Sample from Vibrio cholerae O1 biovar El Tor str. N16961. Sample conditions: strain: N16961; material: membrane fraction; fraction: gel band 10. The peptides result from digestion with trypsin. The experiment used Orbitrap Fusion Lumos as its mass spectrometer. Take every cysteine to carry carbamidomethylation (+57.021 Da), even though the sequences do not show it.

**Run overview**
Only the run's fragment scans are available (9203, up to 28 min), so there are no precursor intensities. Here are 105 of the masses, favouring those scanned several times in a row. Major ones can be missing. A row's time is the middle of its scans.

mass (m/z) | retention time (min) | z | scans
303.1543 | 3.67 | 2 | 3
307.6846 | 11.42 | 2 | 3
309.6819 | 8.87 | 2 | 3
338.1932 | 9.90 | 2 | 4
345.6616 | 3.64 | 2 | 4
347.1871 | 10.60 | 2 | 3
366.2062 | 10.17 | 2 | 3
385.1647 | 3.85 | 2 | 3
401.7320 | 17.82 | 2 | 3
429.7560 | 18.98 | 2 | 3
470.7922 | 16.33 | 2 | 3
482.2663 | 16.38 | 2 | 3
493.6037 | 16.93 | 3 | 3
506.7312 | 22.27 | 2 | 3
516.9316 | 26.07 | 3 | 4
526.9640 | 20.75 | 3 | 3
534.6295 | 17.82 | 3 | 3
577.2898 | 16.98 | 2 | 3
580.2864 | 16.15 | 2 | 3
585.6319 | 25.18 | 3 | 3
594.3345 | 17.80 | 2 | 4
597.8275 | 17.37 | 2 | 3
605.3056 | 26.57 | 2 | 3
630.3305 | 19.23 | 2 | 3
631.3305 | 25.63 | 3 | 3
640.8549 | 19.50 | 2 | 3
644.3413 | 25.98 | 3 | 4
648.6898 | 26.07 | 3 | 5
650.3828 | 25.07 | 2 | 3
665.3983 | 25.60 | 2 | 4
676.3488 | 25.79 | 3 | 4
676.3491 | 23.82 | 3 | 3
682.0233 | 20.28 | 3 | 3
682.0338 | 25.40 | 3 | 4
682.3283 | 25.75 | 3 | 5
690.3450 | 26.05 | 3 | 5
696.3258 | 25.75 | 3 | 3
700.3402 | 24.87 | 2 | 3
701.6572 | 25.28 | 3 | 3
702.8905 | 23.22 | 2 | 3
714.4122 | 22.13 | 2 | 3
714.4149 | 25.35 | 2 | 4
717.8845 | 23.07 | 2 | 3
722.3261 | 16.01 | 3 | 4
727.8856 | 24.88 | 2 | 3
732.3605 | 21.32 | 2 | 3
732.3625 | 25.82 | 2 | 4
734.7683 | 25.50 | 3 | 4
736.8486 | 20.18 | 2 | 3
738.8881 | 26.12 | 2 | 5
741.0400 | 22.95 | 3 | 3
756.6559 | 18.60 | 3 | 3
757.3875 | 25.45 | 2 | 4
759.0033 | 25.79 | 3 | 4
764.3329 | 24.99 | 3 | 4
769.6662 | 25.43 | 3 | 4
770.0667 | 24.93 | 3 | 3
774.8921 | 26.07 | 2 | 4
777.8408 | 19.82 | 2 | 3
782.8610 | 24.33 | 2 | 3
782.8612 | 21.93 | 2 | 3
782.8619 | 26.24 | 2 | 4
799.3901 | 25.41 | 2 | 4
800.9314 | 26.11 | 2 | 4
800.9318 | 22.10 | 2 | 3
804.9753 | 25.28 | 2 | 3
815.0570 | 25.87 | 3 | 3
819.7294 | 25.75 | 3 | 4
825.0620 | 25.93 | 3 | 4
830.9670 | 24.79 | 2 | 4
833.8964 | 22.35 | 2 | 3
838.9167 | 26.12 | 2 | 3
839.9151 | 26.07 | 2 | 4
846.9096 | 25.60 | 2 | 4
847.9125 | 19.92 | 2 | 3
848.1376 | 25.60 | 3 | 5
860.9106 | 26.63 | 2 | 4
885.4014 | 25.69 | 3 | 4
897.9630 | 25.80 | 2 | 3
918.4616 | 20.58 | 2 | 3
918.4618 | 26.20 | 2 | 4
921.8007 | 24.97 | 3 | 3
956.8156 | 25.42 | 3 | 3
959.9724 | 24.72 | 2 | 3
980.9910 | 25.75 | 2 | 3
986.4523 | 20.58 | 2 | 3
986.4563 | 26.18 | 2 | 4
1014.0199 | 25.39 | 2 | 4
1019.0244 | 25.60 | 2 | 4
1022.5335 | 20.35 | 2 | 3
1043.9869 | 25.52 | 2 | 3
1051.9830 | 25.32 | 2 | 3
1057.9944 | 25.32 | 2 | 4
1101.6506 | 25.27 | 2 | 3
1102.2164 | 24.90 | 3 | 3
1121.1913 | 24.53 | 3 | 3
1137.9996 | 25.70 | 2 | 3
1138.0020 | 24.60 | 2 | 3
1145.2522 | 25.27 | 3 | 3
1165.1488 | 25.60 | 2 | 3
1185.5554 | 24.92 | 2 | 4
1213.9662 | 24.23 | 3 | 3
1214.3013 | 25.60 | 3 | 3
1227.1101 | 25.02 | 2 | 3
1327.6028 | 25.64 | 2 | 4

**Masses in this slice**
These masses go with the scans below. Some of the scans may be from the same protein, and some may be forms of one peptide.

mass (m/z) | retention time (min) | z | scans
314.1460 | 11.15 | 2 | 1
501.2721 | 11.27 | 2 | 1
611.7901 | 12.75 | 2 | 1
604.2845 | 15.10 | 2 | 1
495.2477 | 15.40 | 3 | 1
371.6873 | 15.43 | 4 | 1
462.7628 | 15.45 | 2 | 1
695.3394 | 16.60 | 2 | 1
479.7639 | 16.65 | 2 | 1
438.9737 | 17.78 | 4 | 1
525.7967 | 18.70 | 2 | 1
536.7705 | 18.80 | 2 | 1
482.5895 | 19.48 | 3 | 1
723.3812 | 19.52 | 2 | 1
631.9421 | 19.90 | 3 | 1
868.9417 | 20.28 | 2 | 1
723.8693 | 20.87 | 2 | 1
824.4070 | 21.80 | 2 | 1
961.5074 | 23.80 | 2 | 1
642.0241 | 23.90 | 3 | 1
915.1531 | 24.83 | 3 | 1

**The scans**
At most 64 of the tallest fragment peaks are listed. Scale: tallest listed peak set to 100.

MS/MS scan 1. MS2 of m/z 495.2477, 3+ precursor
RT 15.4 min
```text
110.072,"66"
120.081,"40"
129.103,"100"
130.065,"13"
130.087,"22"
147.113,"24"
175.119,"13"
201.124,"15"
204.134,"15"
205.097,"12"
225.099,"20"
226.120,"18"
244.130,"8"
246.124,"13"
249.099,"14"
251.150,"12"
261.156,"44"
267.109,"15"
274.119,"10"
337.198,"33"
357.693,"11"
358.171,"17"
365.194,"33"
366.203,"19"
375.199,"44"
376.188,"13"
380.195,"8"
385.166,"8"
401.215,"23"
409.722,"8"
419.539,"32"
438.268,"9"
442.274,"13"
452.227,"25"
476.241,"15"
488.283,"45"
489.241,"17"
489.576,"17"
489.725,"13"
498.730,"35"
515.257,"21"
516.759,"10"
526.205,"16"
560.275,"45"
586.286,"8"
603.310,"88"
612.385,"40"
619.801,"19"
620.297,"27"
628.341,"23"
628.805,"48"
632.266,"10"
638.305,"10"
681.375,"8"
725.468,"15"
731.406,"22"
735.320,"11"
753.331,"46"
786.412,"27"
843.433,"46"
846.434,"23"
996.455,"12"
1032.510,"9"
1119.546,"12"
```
What each peak is: imm. H at 110.072, y1-H2O at 129.103, y1-NH3 at 130.087, y1 at 147.113, y2 at 204.134, int. HS at 225.099, y3-NH3 at 244.130, int. SW-CO at 246.124, int. LH at 251.150, y3 at 261.156, int. SW at 274.119, a4 at 337.198, y7-NH3++ at 357.693, y4-NH3 at 358.171, b4 at 365.194, y7++ at 366.203, y4 at 375.199, y11+++ at 419.539, b5 at 452.227, y13+++ at 476.241, y5 at 488.283, parent-H2O+++ at 489.241, parent-NH3+++ at 489.576, b9-H2O++ at 489.725, b9++ at 498.730, y9++ at 516.759, int. HSWD at 526.205, y10++ at 560.275, y6-NH3 at 586.286, y6 at 603.310, y11-H2O++ at 619.801, b6-H2O at 620.297, y11++ at 628.805, b6 at 638.305, y7 at 731.406, b7-H2O at 735.320, b7 at 753.331, y8 at 846.434, b9 at 996.455, y9 at 1032.510, y10 at 1119.546
Top hit: GGLHSWDKDINGGK
Confidence: 0.99

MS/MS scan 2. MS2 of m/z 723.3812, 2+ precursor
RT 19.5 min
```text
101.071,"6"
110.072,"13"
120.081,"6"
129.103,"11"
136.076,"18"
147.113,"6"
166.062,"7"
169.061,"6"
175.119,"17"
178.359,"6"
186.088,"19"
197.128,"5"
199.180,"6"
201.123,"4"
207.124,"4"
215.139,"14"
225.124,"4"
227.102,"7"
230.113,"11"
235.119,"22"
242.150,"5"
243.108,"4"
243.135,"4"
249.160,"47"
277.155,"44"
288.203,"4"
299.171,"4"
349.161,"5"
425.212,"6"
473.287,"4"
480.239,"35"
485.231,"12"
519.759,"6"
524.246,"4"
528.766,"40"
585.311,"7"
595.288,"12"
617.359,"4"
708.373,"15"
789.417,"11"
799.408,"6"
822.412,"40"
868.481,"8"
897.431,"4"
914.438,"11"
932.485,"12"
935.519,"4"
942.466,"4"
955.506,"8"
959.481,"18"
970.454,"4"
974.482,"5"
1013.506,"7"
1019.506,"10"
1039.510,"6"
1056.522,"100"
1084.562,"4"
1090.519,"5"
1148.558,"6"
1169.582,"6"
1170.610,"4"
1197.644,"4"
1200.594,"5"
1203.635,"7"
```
What each peak is: imm. H at 110.072, imm. Y at 136.076, y1 at 175.119, int. PH-CO at 207.124, int. PH at 235.119, a2 at 249.160, b2 at 277.155, int. NLA at 299.171, int. PHN at 349.161, y8++ at 480.239, y9-H2O++ at 519.759, y4 at 524.246, y9++ at 528.766, y10++ at 585.311, y5 at 595.288, y6 at 708.373, y7 at 822.412, y9 at 1056.522
Top hit: LYIPHNLAYGER
Confidence: 0.99

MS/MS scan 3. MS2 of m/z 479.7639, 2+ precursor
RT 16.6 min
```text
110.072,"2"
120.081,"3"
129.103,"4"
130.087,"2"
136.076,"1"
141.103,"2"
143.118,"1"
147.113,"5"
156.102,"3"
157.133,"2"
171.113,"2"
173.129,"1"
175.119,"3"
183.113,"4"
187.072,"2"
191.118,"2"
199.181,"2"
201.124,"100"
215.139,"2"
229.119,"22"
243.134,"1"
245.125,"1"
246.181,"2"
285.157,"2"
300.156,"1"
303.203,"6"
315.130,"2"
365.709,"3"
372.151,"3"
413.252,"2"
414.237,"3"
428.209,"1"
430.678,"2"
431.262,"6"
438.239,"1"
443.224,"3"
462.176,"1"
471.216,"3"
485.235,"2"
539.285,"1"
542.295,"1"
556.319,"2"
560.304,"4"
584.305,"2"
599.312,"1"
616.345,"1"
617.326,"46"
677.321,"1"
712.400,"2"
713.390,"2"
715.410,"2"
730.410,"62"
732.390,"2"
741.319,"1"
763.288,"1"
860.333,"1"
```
What each peak is: y1-H2O at 129.103, y1-NH3 at 130.087, int. LG-CO at 143.118, y1 at 147.113, int. LG at 171.113, int. GE at 187.072, a2 at 201.124, b2 at 229.119, y2 at 246.181, int. QGV at 285.157, int. LGE at 300.156, y3 at 303.203, int. GEQ at 315.130, y7++ at 365.709, int. GEQG at 372.151, y4-H2O at 413.252, y4-NH3 at 414.237, y4 at 431.262, y5-H2O at 542.295, y5 at 560.304, y6-H2O at 599.312, y6 at 617.326, y7-H2O at 712.400, y7-NH3 at 713.390, y7 at 730.410
Top hit: DILGEQGVK
Confidence: 0.99

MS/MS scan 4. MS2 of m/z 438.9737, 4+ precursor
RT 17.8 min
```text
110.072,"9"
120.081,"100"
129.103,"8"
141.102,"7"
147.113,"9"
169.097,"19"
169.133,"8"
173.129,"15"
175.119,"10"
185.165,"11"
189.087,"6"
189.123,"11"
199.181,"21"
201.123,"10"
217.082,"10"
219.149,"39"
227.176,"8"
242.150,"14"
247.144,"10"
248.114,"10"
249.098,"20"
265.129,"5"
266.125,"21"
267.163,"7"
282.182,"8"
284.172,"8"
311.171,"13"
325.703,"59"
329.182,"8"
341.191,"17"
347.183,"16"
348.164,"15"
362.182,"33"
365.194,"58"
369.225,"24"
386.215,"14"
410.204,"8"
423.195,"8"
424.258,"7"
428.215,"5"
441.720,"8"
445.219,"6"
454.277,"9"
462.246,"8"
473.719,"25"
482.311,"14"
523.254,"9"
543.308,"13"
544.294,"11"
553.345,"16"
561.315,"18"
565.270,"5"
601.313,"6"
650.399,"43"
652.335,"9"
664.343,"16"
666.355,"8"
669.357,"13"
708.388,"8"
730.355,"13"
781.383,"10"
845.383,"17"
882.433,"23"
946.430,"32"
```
What each peak is: imm. H at 110.072, imm. F at 120.081, y1-H2O at 129.103, y1 at 147.113, int. VT-CO at 173.129, int. TD-CO at 189.087, int. VT at 201.123, int. TD at 217.082, int. VF-CO at 219.149, int. VF at 247.144, b2-H2O at 248.114, b2-NH3 at 249.098, b2 at 266.125, y2 at 284.172, y3 at 341.191, b3-H2O at 347.183, b3-NH3 at 348.164, b3 at 365.194, y7++ at 423.195, y8-CH4SO++ at 441.720, b4-NH3 at 445.219, y4 at 454.277, b4 at 462.246, y8++ at 473.719, y9++ at 523.254, b5-H2O at 543.308, b5-NH3 at 544.294, b5 at 561.315, y5 at 601.313, y6-CH4SO at 666.355, b6 at 708.388, y6 at 730.355, y7-CH4SO at 781.383, y7 at 845.383, y8-CH4SO at 882.433, y8 at 946.430
Top hit: QHVPVFVTDEM(ox)IGHK
Confidence: 0.99

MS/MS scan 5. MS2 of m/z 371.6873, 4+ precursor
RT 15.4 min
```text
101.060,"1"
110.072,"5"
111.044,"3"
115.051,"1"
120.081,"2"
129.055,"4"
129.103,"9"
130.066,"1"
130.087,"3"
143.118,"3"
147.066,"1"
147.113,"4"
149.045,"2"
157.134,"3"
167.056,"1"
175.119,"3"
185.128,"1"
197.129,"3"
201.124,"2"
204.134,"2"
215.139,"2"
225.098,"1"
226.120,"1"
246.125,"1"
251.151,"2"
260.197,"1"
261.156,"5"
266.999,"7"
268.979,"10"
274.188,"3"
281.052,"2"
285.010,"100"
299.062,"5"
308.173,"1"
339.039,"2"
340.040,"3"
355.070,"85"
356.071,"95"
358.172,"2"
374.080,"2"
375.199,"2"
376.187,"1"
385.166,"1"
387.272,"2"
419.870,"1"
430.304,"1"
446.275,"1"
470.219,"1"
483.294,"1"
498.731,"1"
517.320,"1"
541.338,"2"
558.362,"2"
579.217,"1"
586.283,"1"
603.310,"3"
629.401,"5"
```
Same neutral mass as scan 1, in a different charge state and at about the same time. Recurring here: that scan's b9++, y1, y2, y3, y4 and y6.
What each peak is: imm. H at 110.072, b2 at 115.051, y1-H2O at 129.103, y1-NH3 at 130.087, y1 at 147.113, y2 at 204.134, y3 at 261.156, y4-NH3 at 358.172, y4 at 375.199, b9++ at 498.731, y6-NH3 at 586.283, y6 at 603.310
Top hit: GGLHSWDKDINGGK
Confidence: 0.90

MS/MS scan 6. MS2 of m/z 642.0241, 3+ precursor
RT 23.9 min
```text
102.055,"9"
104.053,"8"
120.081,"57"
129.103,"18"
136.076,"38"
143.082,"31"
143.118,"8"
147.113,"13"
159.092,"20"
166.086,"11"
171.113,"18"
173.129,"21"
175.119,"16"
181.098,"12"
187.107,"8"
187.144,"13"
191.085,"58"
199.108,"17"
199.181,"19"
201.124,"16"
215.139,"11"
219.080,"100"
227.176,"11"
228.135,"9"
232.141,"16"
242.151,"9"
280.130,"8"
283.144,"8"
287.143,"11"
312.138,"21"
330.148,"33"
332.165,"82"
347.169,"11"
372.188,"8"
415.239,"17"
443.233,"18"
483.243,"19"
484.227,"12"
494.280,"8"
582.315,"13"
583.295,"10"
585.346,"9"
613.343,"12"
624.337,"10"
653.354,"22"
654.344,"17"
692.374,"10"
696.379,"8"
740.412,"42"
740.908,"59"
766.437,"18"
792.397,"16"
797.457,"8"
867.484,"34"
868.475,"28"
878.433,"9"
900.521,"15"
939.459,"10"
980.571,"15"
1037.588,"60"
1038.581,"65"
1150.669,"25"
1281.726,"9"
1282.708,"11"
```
What each peak is: imm. M at 104.053, int. IG-CO at 143.118, int. IG at 171.113, y1 at 175.119, int. PT-H2O at 181.098, int. LT-CO at 187.144, a2 at 191.085, int. PT at 199.108, int. II-CO at 199.181, int. LT at 215.139, b2 at 219.080, int. II at 227.176, y2 at 232.141, y5-NH3++ at 283.144, int. PTM-H2O at 312.138, int. PTM at 330.148, b3 at 332.165, int. MIGL at 415.239, int. IPTM at 443.233, y4 at 483.243, y5 at 582.315, int. PTMIGL at 613.343, y6 at 653.354, y14++ at 740.412, y14++ iso1 at 740.908, y7 at 766.437, y8 at 867.484, y9 at 980.571, y10 at 1037.588, y11 at 1150.669, y12 at 1281.726
Top hit: SMIIPTMIGLTIAVHNGR
Confidence: 0.99

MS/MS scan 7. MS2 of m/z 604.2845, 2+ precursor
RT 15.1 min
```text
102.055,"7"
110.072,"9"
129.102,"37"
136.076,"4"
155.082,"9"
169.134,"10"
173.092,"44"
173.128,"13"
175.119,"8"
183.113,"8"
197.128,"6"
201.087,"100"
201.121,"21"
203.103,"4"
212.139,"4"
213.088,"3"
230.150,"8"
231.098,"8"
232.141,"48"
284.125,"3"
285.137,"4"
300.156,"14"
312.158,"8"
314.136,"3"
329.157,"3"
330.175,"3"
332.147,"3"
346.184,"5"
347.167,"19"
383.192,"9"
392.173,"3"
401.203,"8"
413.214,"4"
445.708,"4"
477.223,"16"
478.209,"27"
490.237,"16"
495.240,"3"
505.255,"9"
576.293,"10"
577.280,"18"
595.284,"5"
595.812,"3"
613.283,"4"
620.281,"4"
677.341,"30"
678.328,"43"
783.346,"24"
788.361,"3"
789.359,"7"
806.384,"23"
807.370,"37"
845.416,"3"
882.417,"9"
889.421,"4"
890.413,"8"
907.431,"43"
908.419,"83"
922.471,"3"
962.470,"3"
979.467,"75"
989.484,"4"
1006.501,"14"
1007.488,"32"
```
What each peak is: imm. E at 102.055, a2 at 173.092, y1 at 175.119, b2 at 201.087, int. TE-CO at 203.103, int. TE-H2O at 213.088, int. TE at 231.098, y2 at 232.141, b3 at 300.156, int. TET-H2O at 314.136, y3-H2O at 329.157, int. TET at 332.147, y3 at 347.167, b4-H2O at 383.192, b4 at 401.203, y8-H2O++ at 445.708, y4 at 478.209, y9-H2O++ at 495.240, y5 at 577.280, parent-H2O++ at 595.284, b6-H2O at 613.283, y6 at 678.328, y7-H2O at 789.359, y7 at 807.370, y8-H2O at 890.413, y8 at 908.419, y9-H2O at 989.484, y9 at 1007.488
Top hit: AEVTETVMN(deam)GR
Confidence: 0.95

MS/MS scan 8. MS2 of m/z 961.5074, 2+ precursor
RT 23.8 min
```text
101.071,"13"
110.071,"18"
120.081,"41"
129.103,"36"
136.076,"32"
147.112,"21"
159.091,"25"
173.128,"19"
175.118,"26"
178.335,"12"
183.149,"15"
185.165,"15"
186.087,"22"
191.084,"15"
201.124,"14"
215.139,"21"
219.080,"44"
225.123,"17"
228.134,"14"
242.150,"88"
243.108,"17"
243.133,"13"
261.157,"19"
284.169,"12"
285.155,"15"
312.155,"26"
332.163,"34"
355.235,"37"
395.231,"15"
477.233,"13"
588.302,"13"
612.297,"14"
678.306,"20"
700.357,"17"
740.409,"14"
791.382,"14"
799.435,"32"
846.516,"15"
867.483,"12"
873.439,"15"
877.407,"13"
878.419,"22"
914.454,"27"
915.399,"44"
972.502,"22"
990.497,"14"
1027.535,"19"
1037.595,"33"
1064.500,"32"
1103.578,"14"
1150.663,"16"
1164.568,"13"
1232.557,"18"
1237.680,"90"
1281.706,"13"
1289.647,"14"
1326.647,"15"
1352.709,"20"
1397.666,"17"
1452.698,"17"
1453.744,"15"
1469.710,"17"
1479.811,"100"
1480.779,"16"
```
What each peak is: imm. Q at 101.071, y1-H2O at 129.103, imm. Y at 136.076, y1 at 147.112, imm. W at 159.091, b2-NH3 at 225.123, b2 at 242.150, y2 at 261.157, b3 at 355.235, y4 at 477.233, y6 at 678.306, y7 at 791.382, y8 at 878.419, y9 at 1064.500, y11 at 1326.647, y12 at 1397.666
Top hit: IQLVAAYVWSLSNSENK
Confidence: 0.99

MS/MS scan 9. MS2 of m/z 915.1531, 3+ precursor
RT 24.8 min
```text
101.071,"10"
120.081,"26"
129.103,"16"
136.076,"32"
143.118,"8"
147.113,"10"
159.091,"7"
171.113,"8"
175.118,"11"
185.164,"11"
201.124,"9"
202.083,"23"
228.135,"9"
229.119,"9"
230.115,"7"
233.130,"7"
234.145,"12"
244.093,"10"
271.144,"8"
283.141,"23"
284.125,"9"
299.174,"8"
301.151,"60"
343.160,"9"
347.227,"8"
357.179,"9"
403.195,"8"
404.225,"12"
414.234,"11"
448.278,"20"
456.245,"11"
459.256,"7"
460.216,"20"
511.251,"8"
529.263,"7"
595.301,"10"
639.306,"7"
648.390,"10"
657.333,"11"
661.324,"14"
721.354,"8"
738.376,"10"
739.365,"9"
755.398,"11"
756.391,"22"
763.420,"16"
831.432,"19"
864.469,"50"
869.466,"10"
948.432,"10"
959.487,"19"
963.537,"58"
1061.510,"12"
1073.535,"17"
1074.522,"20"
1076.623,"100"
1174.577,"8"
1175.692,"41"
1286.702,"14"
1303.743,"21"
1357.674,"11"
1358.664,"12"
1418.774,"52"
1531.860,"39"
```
What each peak is: imm. Q at 101.071, imm. F at 120.081, y1 at 175.118, y4 at 404.225, y7 at 661.324, y8-H2O at 756.391, y9 at 831.432, b8 at 948.432, y11 at 959.487, b9 at 1061.510, y12 at 1073.535, b10 at 1174.577, y16 at 1357.674
Top hit: FTQDEVLDLIIVGGGINGAGIAADATGR
Confidence: 0.90

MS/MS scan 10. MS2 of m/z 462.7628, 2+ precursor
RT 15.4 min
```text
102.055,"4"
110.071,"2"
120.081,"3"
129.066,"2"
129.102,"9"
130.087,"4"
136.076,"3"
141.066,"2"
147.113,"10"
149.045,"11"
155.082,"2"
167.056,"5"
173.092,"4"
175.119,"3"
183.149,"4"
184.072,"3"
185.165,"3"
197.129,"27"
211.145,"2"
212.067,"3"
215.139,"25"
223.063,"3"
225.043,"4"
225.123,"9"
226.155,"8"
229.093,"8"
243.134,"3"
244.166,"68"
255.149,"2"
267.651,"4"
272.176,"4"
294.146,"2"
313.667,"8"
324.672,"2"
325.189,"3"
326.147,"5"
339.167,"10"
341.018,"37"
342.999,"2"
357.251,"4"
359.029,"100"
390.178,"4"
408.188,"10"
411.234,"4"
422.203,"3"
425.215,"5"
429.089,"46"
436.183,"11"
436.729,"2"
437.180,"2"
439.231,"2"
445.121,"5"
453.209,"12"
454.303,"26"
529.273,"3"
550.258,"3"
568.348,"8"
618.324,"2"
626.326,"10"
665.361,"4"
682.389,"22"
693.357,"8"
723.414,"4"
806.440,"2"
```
What each peak is: a1 at 102.055, y1-H2O at 129.102, y1-NH3 at 130.087, y1 at 147.113, a2 at 215.139, b2-H2O at 225.123, y2-H2O at 226.155, b2 at 243.134, y2 at 244.166, int. NPL at 325.189, int. NNP at 326.147, b3-H2O at 339.167, y3 at 357.251, int. LNNP at 439.231, b4-H2O at 453.209, y4 at 454.303, b5-H2O at 550.258, y5 at 568.348, y6-NH3 at 665.361, y6 at 682.389
Top hit: ELNNPLPK
Confidence: 0.99

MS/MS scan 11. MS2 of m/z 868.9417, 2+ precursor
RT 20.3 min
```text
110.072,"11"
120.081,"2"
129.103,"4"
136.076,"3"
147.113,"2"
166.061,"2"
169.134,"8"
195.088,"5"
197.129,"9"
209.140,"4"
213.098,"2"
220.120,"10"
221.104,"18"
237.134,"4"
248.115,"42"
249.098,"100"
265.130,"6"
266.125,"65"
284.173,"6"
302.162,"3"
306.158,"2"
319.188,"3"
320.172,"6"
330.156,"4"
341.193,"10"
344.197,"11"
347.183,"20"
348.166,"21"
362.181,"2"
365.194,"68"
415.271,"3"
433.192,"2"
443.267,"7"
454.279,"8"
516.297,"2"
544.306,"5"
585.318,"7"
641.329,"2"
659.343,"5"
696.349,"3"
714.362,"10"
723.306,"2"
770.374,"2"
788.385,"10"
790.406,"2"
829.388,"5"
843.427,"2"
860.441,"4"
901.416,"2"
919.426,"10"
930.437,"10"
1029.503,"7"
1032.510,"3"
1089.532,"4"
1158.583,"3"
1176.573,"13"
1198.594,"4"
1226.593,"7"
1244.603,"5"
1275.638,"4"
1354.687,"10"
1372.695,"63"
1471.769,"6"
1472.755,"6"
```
Relative to scan 4, this peptide measures about 16.00 Da lighter. The peaks in common include scan 4's b2, b3, y1, y2, y3 and y4. Shifted by that mass: scan 4's y5 to 585.318, y6 to 714.362, y7 to 829.388, y8 to 930.437.
What each peak is: imm. H at 110.072, imm. F at 120.081, y1-H2O at 129.103, y1 at 147.113, int. VP-CO at 169.134, int. GH at 195.088, int. VP at 197.129, int. HV-CO at 209.140, int. HV at 237.134, b2-H2O at 248.115, b2-NH3 at 249.098, b2 at 266.125, y2 at 284.173, y3 at 341.193, int. PVF at 344.197, b3-H2O at 347.183, b3-NH3 at 348.166, b3 at 365.194, int. VPVF at 443.267, y4 at 454.279, y5 at 585.318, int. PVFVTD at 659.343, y6-H2O at 696.349, y6 at 714.362, y7 at 829.388, y8 at 930.437, y9 at 1029.503, y10 at 1176.573, y11 at 1275.638, y12-H2O at 1354.687, y12 at 1372.695, y13 at 1471.769
Top hit: QHVPVFVTDEMIGHK
Confidence: 0.99

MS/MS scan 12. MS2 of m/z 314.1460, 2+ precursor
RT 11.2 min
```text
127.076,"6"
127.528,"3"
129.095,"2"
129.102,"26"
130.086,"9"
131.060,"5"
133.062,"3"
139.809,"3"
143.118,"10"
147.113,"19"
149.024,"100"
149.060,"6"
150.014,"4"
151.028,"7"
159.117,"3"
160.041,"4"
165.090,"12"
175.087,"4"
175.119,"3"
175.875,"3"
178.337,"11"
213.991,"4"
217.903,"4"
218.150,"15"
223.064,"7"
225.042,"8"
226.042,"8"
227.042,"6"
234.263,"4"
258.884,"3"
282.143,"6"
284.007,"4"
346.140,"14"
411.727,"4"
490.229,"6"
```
What each peak is: no assignments
Top hit: none found

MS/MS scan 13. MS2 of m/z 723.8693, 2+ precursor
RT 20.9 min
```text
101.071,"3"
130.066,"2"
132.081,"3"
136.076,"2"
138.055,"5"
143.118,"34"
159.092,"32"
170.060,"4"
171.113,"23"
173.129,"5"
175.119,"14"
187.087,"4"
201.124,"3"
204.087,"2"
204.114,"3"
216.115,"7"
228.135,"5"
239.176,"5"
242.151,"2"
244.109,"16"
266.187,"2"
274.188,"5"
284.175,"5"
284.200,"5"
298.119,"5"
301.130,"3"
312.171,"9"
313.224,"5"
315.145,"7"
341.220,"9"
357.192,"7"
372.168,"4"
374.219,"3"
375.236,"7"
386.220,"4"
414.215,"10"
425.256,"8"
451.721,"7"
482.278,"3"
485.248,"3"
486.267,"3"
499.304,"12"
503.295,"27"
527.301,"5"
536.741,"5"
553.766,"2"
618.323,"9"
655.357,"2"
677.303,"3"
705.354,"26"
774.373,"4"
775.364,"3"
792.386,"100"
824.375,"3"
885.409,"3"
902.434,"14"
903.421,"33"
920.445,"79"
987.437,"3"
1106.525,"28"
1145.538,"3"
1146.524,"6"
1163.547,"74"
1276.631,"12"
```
What each peak is: imm. Q at 101.071, a2 at 143.118, imm. W at 159.092, b2 at 171.113, int. TV-CO at 173.129, y1 at 175.119, int. TV at 201.124, int. GW-CO at 216.115, int. GW at 244.109, b3-H2O at 266.187, y2 at 274.188, b3 at 284.200, a4 at 313.224, int. WQ at 315.145, b4 at 341.220, int. LGW at 357.192, int. GWQ at 372.168, y3 at 375.236, y8-H2O++ at 451.721, y4-NH3 at 486.267, a5 at 499.304, y4 at 503.295, b5 at 527.301, y9++ at 553.766, y5 at 618.323, b6 at 655.357, y6 at 705.354, y7-H2O at 774.373, y7-NH3 at 775.364, y7 at 792.386, y8-H2O at 902.434, y8-NH3 at 903.421, y8 at 920.445, y9 at 1106.525, y10-H2O at 1145.538, y10-NH3 at 1146.524, y10 at 1163.547, y11 at 1276.631
Top hit: GILGWQSSDQTVR
Confidence: 0.99

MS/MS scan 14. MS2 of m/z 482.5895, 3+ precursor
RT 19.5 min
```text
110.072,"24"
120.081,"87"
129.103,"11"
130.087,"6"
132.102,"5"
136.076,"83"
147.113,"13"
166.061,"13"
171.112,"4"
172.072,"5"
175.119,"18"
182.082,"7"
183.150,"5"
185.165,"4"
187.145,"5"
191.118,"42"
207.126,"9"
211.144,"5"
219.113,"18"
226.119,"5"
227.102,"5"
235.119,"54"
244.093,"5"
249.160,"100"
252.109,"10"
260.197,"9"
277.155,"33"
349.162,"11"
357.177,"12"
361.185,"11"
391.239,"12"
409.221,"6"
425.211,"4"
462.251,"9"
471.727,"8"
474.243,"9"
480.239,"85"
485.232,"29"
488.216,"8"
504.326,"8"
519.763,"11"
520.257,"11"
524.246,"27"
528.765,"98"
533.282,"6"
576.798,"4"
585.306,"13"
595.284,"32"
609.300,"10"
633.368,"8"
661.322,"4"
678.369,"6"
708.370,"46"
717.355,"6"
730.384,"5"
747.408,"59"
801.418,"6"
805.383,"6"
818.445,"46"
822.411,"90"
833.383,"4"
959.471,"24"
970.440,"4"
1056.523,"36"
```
Same neutral mass as scan 2, at another charge and at about the same time. Recurring here: that scan's y4, y5, y6, y7, y8++, y9, y9++ and y10++.
What each peak is: imm. H at 110.072, imm. Y at 136.076, y1 at 175.119, int. IP-CO at 183.150, int. PH-CO at 207.126, int. IP at 211.144, int. PH at 235.119, a2 at 249.160, int. HN at 252.109, b2 at 277.155, int. PHN at 349.162, y3 at 361.185, y8-NH3++ at 471.727, y8++ at 480.239, y9-H2O++ at 519.763, y9-NH3++ at 520.257, y4 at 524.246, y9++ at 528.765, int. PHNLA at 533.282, y10-NH3++ at 576.798, y10++ at 585.306, y5 at 595.284, y6 at 708.370, y7-NH3 at 805.383, y7 at 822.411, y8 at 959.471, y9 at 1056.523
Top hit: LYIPHNLAYGER
Confidence: 0.99
Apparently also in the isolation window: FANEIMLK (2+, m/z 483.26): y1 at 147.113, b2 at 219.113, y2 at 260.197, y3 at 391.239, y4 at 504.326, y5 at 633.368, y6 at 747.408, y7 at 818.445

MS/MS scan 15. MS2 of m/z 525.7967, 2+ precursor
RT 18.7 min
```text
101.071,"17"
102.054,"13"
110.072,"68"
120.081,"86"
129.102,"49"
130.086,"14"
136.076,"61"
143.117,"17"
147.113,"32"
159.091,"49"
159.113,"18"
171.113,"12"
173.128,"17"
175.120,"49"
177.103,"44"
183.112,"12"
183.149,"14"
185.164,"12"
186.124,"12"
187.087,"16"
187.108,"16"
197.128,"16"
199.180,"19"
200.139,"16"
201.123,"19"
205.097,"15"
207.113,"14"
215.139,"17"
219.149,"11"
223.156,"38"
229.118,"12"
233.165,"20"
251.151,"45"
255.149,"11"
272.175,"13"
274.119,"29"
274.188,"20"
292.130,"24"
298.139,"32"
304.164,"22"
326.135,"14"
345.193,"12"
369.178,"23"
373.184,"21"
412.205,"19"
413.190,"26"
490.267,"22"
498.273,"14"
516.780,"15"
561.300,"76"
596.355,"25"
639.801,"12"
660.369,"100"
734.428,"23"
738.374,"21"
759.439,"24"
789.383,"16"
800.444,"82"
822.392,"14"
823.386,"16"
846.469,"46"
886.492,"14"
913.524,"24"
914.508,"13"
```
What each peak is: imm. H at 110.072, imm. F at 120.081, y1 at 175.120, a2 at 223.156, b2 at 251.151, y5 at 596.355, y7 at 800.444, y8 at 913.524
Top hit: HLGFPLPNR
Confidence: 0.95
Apparently also in the isolation window: GFSVVASEVR (2+, m/z 525.78): b2 at 205.097, y2 at 274.188, b3 at 292.130, b5 at 490.267, y5 at 561.300, y6 at 660.369, y7 at 759.439, y8 at 846.469

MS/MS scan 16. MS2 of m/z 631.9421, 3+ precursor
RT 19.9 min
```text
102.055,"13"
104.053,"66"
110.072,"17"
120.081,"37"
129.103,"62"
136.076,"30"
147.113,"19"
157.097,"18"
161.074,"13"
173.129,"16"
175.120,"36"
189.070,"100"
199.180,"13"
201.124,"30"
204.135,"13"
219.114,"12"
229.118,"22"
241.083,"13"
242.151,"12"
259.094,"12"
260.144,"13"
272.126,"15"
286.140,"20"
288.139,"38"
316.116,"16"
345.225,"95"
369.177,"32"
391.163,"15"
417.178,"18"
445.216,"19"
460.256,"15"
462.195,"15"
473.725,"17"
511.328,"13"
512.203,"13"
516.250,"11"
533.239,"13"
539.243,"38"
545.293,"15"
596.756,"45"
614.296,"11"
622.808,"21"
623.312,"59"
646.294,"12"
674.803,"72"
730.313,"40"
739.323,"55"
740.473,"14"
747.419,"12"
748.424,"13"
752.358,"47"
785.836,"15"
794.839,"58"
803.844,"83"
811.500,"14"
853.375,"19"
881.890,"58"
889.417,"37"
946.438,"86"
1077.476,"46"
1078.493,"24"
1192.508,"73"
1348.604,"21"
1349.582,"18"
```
What each peak is: imm. E at 102.055, imm. M at 104.053, imm. H at 110.072, int. GV-CO at 129.103, imm. Y at 136.076, int. GV at 157.097, a2 at 161.074, y1 at 175.120, b2 at 189.070, int. VE-CO at 201.124, int. VE at 229.118, int. EE-H2O at 241.083, int. EE at 259.094, a3 at 260.144, int. GVD at 272.126, int. GVE at 286.140, b3 at 288.139, int. EEG at 316.116, y3 at 345.225, b4 at 417.178, y7++ at 445.216, y4 at 460.256, y8++ at 473.725, y9++ at 539.243, y10++ at 596.756, y5 at 623.312, y11++ at 646.294, y12++ at 674.803, y13-H2O++ at 730.313, y13++ at 739.323, y6 at 752.358, y14-H2O++ at 794.839, y14++ at 803.844, y15++ at 853.375, y16++ at 881.890, y7 at 889.417, y8 at 946.438, y9 at 1077.476, y10 at 1192.508, y12 at 1348.604
Top hit: MGVEEGVDMGHEYDGIR
Confidence: 0.99

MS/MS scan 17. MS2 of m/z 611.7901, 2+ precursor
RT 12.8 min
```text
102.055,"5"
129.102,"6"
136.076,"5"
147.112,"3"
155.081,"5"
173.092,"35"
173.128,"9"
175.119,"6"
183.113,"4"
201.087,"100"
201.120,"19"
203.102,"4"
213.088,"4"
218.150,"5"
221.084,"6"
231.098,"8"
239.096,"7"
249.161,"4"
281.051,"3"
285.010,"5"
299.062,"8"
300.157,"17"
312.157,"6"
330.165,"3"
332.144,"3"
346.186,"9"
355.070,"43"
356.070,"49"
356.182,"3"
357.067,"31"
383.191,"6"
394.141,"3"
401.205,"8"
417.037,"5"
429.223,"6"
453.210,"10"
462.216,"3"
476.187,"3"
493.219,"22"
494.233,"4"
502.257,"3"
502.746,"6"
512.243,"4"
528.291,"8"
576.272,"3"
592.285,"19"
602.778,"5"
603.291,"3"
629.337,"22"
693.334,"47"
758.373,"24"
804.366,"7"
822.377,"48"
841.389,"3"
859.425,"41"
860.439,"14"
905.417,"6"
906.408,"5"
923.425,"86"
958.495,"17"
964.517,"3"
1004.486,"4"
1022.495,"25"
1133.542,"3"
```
Against scan 7, this peptide measures about 15.01 Da heavier. The peaks in common include scan 7's b2, b3, b4 and y1. Shifted by that mass: that scan's y4 to 493.219, y5 to 592.285, y6 to 693.334, y7 to 822.377, y8 to 923.425.
What each peak is: imm. E at 102.055, a2 at 173.092, y1 at 175.119, b2 at 201.087, int. TE-CO at 203.102, int. TE-H2O at 213.088, int. TE at 231.098, b3 at 300.157, int. EVT-H2O at 312.157, int. EVT at 330.165, int. TET at 332.144, y3 at 346.186, b4-H2O at 383.191, b4 at 401.205, y4-CH4SO at 429.223, y8-H2O++ at 453.210, y8++ at 462.216, y4-NH3 at 476.187, y4 at 493.219, y9-H2O++ at 502.746, y5-CH4SO at 528.291, y10++ at 576.272, y5 at 592.285, y6-CH4SO at 629.337, y6 at 693.334, y7-H2O at 804.366, y7 at 822.377, y8-CH4SO at 859.425, y8-H2O at 905.417, y8 at 923.425, y9-CH4SO at 958.495, y9-H2O at 1004.486, y9 at 1022.495
Top hit: AEVTETVM(ox)NGR
Confidence: 0.99

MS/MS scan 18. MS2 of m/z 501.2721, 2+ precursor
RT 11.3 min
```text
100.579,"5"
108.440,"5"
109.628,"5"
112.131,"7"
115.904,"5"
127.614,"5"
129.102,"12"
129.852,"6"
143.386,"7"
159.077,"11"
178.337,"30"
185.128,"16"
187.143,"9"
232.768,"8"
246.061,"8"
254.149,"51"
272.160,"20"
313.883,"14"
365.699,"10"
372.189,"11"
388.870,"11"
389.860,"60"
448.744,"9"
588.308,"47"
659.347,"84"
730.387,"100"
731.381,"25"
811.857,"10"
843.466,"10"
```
What each peak is: y1-H2O at 129.102, b2 at 159.077, int. IA at 185.128, b3-H2O at 254.149, b3 at 272.160, y7++ at 365.699, y3-NH3 at 372.189, y5 at 588.308, y6 at 659.347, y7 at 730.387, y8 at 843.466
Top hit: ASIAAAQQNK
Confidence: 0.90

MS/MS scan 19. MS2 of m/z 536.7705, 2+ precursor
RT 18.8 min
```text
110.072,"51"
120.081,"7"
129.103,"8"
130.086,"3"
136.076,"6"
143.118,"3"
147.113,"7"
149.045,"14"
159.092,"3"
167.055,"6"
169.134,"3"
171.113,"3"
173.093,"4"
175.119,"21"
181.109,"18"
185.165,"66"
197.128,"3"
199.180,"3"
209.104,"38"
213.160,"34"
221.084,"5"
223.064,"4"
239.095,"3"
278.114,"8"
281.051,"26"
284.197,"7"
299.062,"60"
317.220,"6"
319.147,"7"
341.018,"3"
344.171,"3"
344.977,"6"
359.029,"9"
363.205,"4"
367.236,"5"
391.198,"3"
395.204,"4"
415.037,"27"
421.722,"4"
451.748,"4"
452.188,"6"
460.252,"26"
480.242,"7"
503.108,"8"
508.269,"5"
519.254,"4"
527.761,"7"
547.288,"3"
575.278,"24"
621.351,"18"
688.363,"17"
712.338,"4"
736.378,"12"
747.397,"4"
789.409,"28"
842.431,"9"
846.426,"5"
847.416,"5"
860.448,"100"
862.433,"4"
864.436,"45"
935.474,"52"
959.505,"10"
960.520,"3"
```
What each peak is: imm. H at 110.072, imm. F at 120.081, imm. W at 159.092, y1 at 175.119, a2 at 181.109, b2 at 209.104, y2-NH3 at 344.171, b4 at 452.188, y3 at 508.269, parent-H2O++ at 527.761, y4 at 621.351, b6 at 712.338, y5 at 736.378, y6-H2O at 846.426, y6-NH3 at 847.416, y6 at 864.436, y7 at 935.474
Top hit: HAQDIFWR
Confidence: 0.99

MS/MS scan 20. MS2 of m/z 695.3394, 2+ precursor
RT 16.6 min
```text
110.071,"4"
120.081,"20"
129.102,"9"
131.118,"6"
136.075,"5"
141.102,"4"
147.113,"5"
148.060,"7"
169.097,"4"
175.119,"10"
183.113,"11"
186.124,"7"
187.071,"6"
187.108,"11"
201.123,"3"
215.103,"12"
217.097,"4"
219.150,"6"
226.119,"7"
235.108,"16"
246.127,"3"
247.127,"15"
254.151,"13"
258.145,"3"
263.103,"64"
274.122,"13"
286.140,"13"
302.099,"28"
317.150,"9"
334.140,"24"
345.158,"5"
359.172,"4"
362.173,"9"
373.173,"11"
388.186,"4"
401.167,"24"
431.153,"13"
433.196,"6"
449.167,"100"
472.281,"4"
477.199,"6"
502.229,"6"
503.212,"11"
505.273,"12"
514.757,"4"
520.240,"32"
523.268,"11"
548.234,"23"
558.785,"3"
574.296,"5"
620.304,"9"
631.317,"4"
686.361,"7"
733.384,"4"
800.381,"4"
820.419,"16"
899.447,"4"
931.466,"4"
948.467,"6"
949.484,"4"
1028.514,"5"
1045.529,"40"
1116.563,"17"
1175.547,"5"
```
What each peak is: y1 at 175.119, a2 at 246.127, b2 at 274.122, b3 at 345.158, int. LDSG at 373.173, y5 at 505.273, y10-NH3++ at 514.757, y10++ at 523.268, y11++ at 558.785, y6 at 620.304, y7 at 733.384, y8 at 820.419, y9 at 948.467, y10 at 1045.529, y11 at 1116.563
Top hit: LCAPQSLDSGSVR
Confidence: 0.90

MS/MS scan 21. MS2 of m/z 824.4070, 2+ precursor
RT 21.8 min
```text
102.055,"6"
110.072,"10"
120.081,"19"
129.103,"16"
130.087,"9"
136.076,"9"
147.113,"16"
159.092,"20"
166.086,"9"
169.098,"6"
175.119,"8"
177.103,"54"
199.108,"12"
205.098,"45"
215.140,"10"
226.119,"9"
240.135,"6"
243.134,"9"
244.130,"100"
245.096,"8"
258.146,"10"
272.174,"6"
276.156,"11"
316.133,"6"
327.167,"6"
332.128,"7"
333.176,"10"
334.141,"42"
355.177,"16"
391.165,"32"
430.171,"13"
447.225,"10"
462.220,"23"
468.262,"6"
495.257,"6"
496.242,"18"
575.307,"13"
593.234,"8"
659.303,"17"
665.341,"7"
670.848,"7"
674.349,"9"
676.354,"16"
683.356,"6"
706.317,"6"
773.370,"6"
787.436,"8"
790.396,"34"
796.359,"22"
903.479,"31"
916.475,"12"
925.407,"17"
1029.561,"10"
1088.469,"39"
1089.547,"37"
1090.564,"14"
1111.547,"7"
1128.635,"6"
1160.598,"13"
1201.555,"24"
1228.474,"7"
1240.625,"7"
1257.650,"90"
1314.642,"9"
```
What each peak is: imm. E at 102.055, y1-H2O at 129.103, y1-NH3 at 130.087, y1 at 147.113, imm. W at 159.092, int. PA at 169.098, int. TL at 215.140, b3-H2O at 226.119, b3 at 244.130, int. M(ox)P at 245.096, y2-H2O at 258.146, y2 at 276.156, int. M(ox)PA at 316.133, b4-CH4SO at 327.167, int. PAW at 355.177, b4 at 391.165, y4 at 462.220, int. PAWI at 468.262, b6-CH4SO at 495.257, y5 at 575.307, y6 at 676.354, int. PAWINT at 683.356, y7-NH3 at 773.370, y7 at 790.396, y8 at 903.479, y10 at 1160.598, y11-NH3 at 1240.625, y11 at 1257.650
Top hit: SGVM(ox)PAWINTLGEEK
Confidence: 0.99
Apparently also in the isolation window: HSIM(ox)ENQMDGSVVLEITAETPR (3+, m/z 825.06): y1 at 175.119, y2 at 272.174, y6 at 674.349, y7 at 787.436, y8 at 916.475, y9 at 1029.561, y10 at 1128.635

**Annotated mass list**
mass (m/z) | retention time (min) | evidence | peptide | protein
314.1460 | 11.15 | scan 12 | unassigned | -
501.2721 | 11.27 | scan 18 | ASIAAAQQNK | Cbb3-type cytochrome c oxidase subunit (Q9KS22)
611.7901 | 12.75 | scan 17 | AEVTETVM(ox)NGR | Cbb3-type cytochrome c oxidase subunit (Q9KS22)
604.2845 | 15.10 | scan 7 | AEVTETVMN(deam)GR | Cbb3-type cytochrome c oxidase subunit (Q9KS22)
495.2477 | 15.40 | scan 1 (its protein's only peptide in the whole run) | GGLHSWDKDINGGK | Outer membrane protein beta-barrel domain-containing protein (Q9KS75) (rests on one peptide)
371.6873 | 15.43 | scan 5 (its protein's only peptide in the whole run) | GGLHSWDKDINGGK | Outer membrane protein beta-barrel domain-containing protein (Q9KS75) (rests on one peptide)
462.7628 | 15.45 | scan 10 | ELNNPLPK | Cbb3-type cytochrome c oxidase subunit (Q9KS22)
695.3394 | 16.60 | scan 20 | LCAPQSLDSGSVR | DNA polymerase III, epsilon subunit, putative (Q9KV58)
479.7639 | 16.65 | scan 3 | DILGEQGVK | Cbb3-type cytochrome c oxidase subunit (Q9KS22)
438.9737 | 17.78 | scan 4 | QHVPVFVTDEM(ox)IGHK | rpsS
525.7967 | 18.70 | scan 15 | HLGFPLPNR | DNA polymerase III, epsilon subunit, putative (Q9KV58)
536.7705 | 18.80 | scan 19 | HAQDIFWR | Glycerol-3-phosphate dehydrogenase (Q9KLT4)
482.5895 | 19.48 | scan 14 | LYIPHNLAYGER | Peptidyl-prolyl cis-trans isomerase (Q9KP11)
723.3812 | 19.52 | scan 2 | LYIPHNLAYGER | Peptidyl-prolyl cis-trans isomerase (Q9KP11)
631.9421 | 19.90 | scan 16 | MGVEEGVDMGHEYDGIR | Cbb3-type cytochrome c oxidase subunit (Q9KS22)
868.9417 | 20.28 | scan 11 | QHVPVFVTDEMIGHK | rpsS
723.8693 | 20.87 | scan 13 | GILGWQSSDQTVR | Cbb3-type cytochrome c oxidase subunit (Q9KS22)
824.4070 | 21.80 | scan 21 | SGVM(ox)PAWINTLGEEK | Cbb3-type cytochrome c oxidase subunit (Q9KS22)
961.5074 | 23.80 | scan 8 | IQLVAAYVWSLSNSENK | Cbb3-type cytochrome c oxidase subunit (Q9KS22)
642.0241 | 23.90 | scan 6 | SMIIPTMIGLTIAVHNGR | rpsS
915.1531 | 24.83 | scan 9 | FTQDEVLDLIIVGGGINGAGIAADATGR | Glycerol-3-phosphate dehydrogenase (Q9KLT4)

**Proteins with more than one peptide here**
- Scans 3, 7, 8, 10, 13, 16, 17, 18 and 21: 8 peptides of Cbb3-type cytochrome c oxidase subunit (VC_1439, Q9KS22). These scans cover residues 32-56, 84-96, 103-112, 216-224 and 284-326 of its 326 residues.
- Scans 4, 6 and 11: 2 peptides of Small ribosomal subunit protein uS19 (rpsS, Q9KNY8). These scans cover residues 38-70 of its 92 residues.
- Scans 9 and 19: 2 peptides of Glycerol-3-phosphate dehydrogenase (VC_A0657, Q9KLT4). These scans cover residues 8-35 and 471-478 of its 512 residues.
- Scans 15 and 20: 2 peptides of DNA polymerase III, epsilon subunit, putative (VC_0299, Q9KV58). These scans cover residues 84-96 and 146-154 of its 223 residues.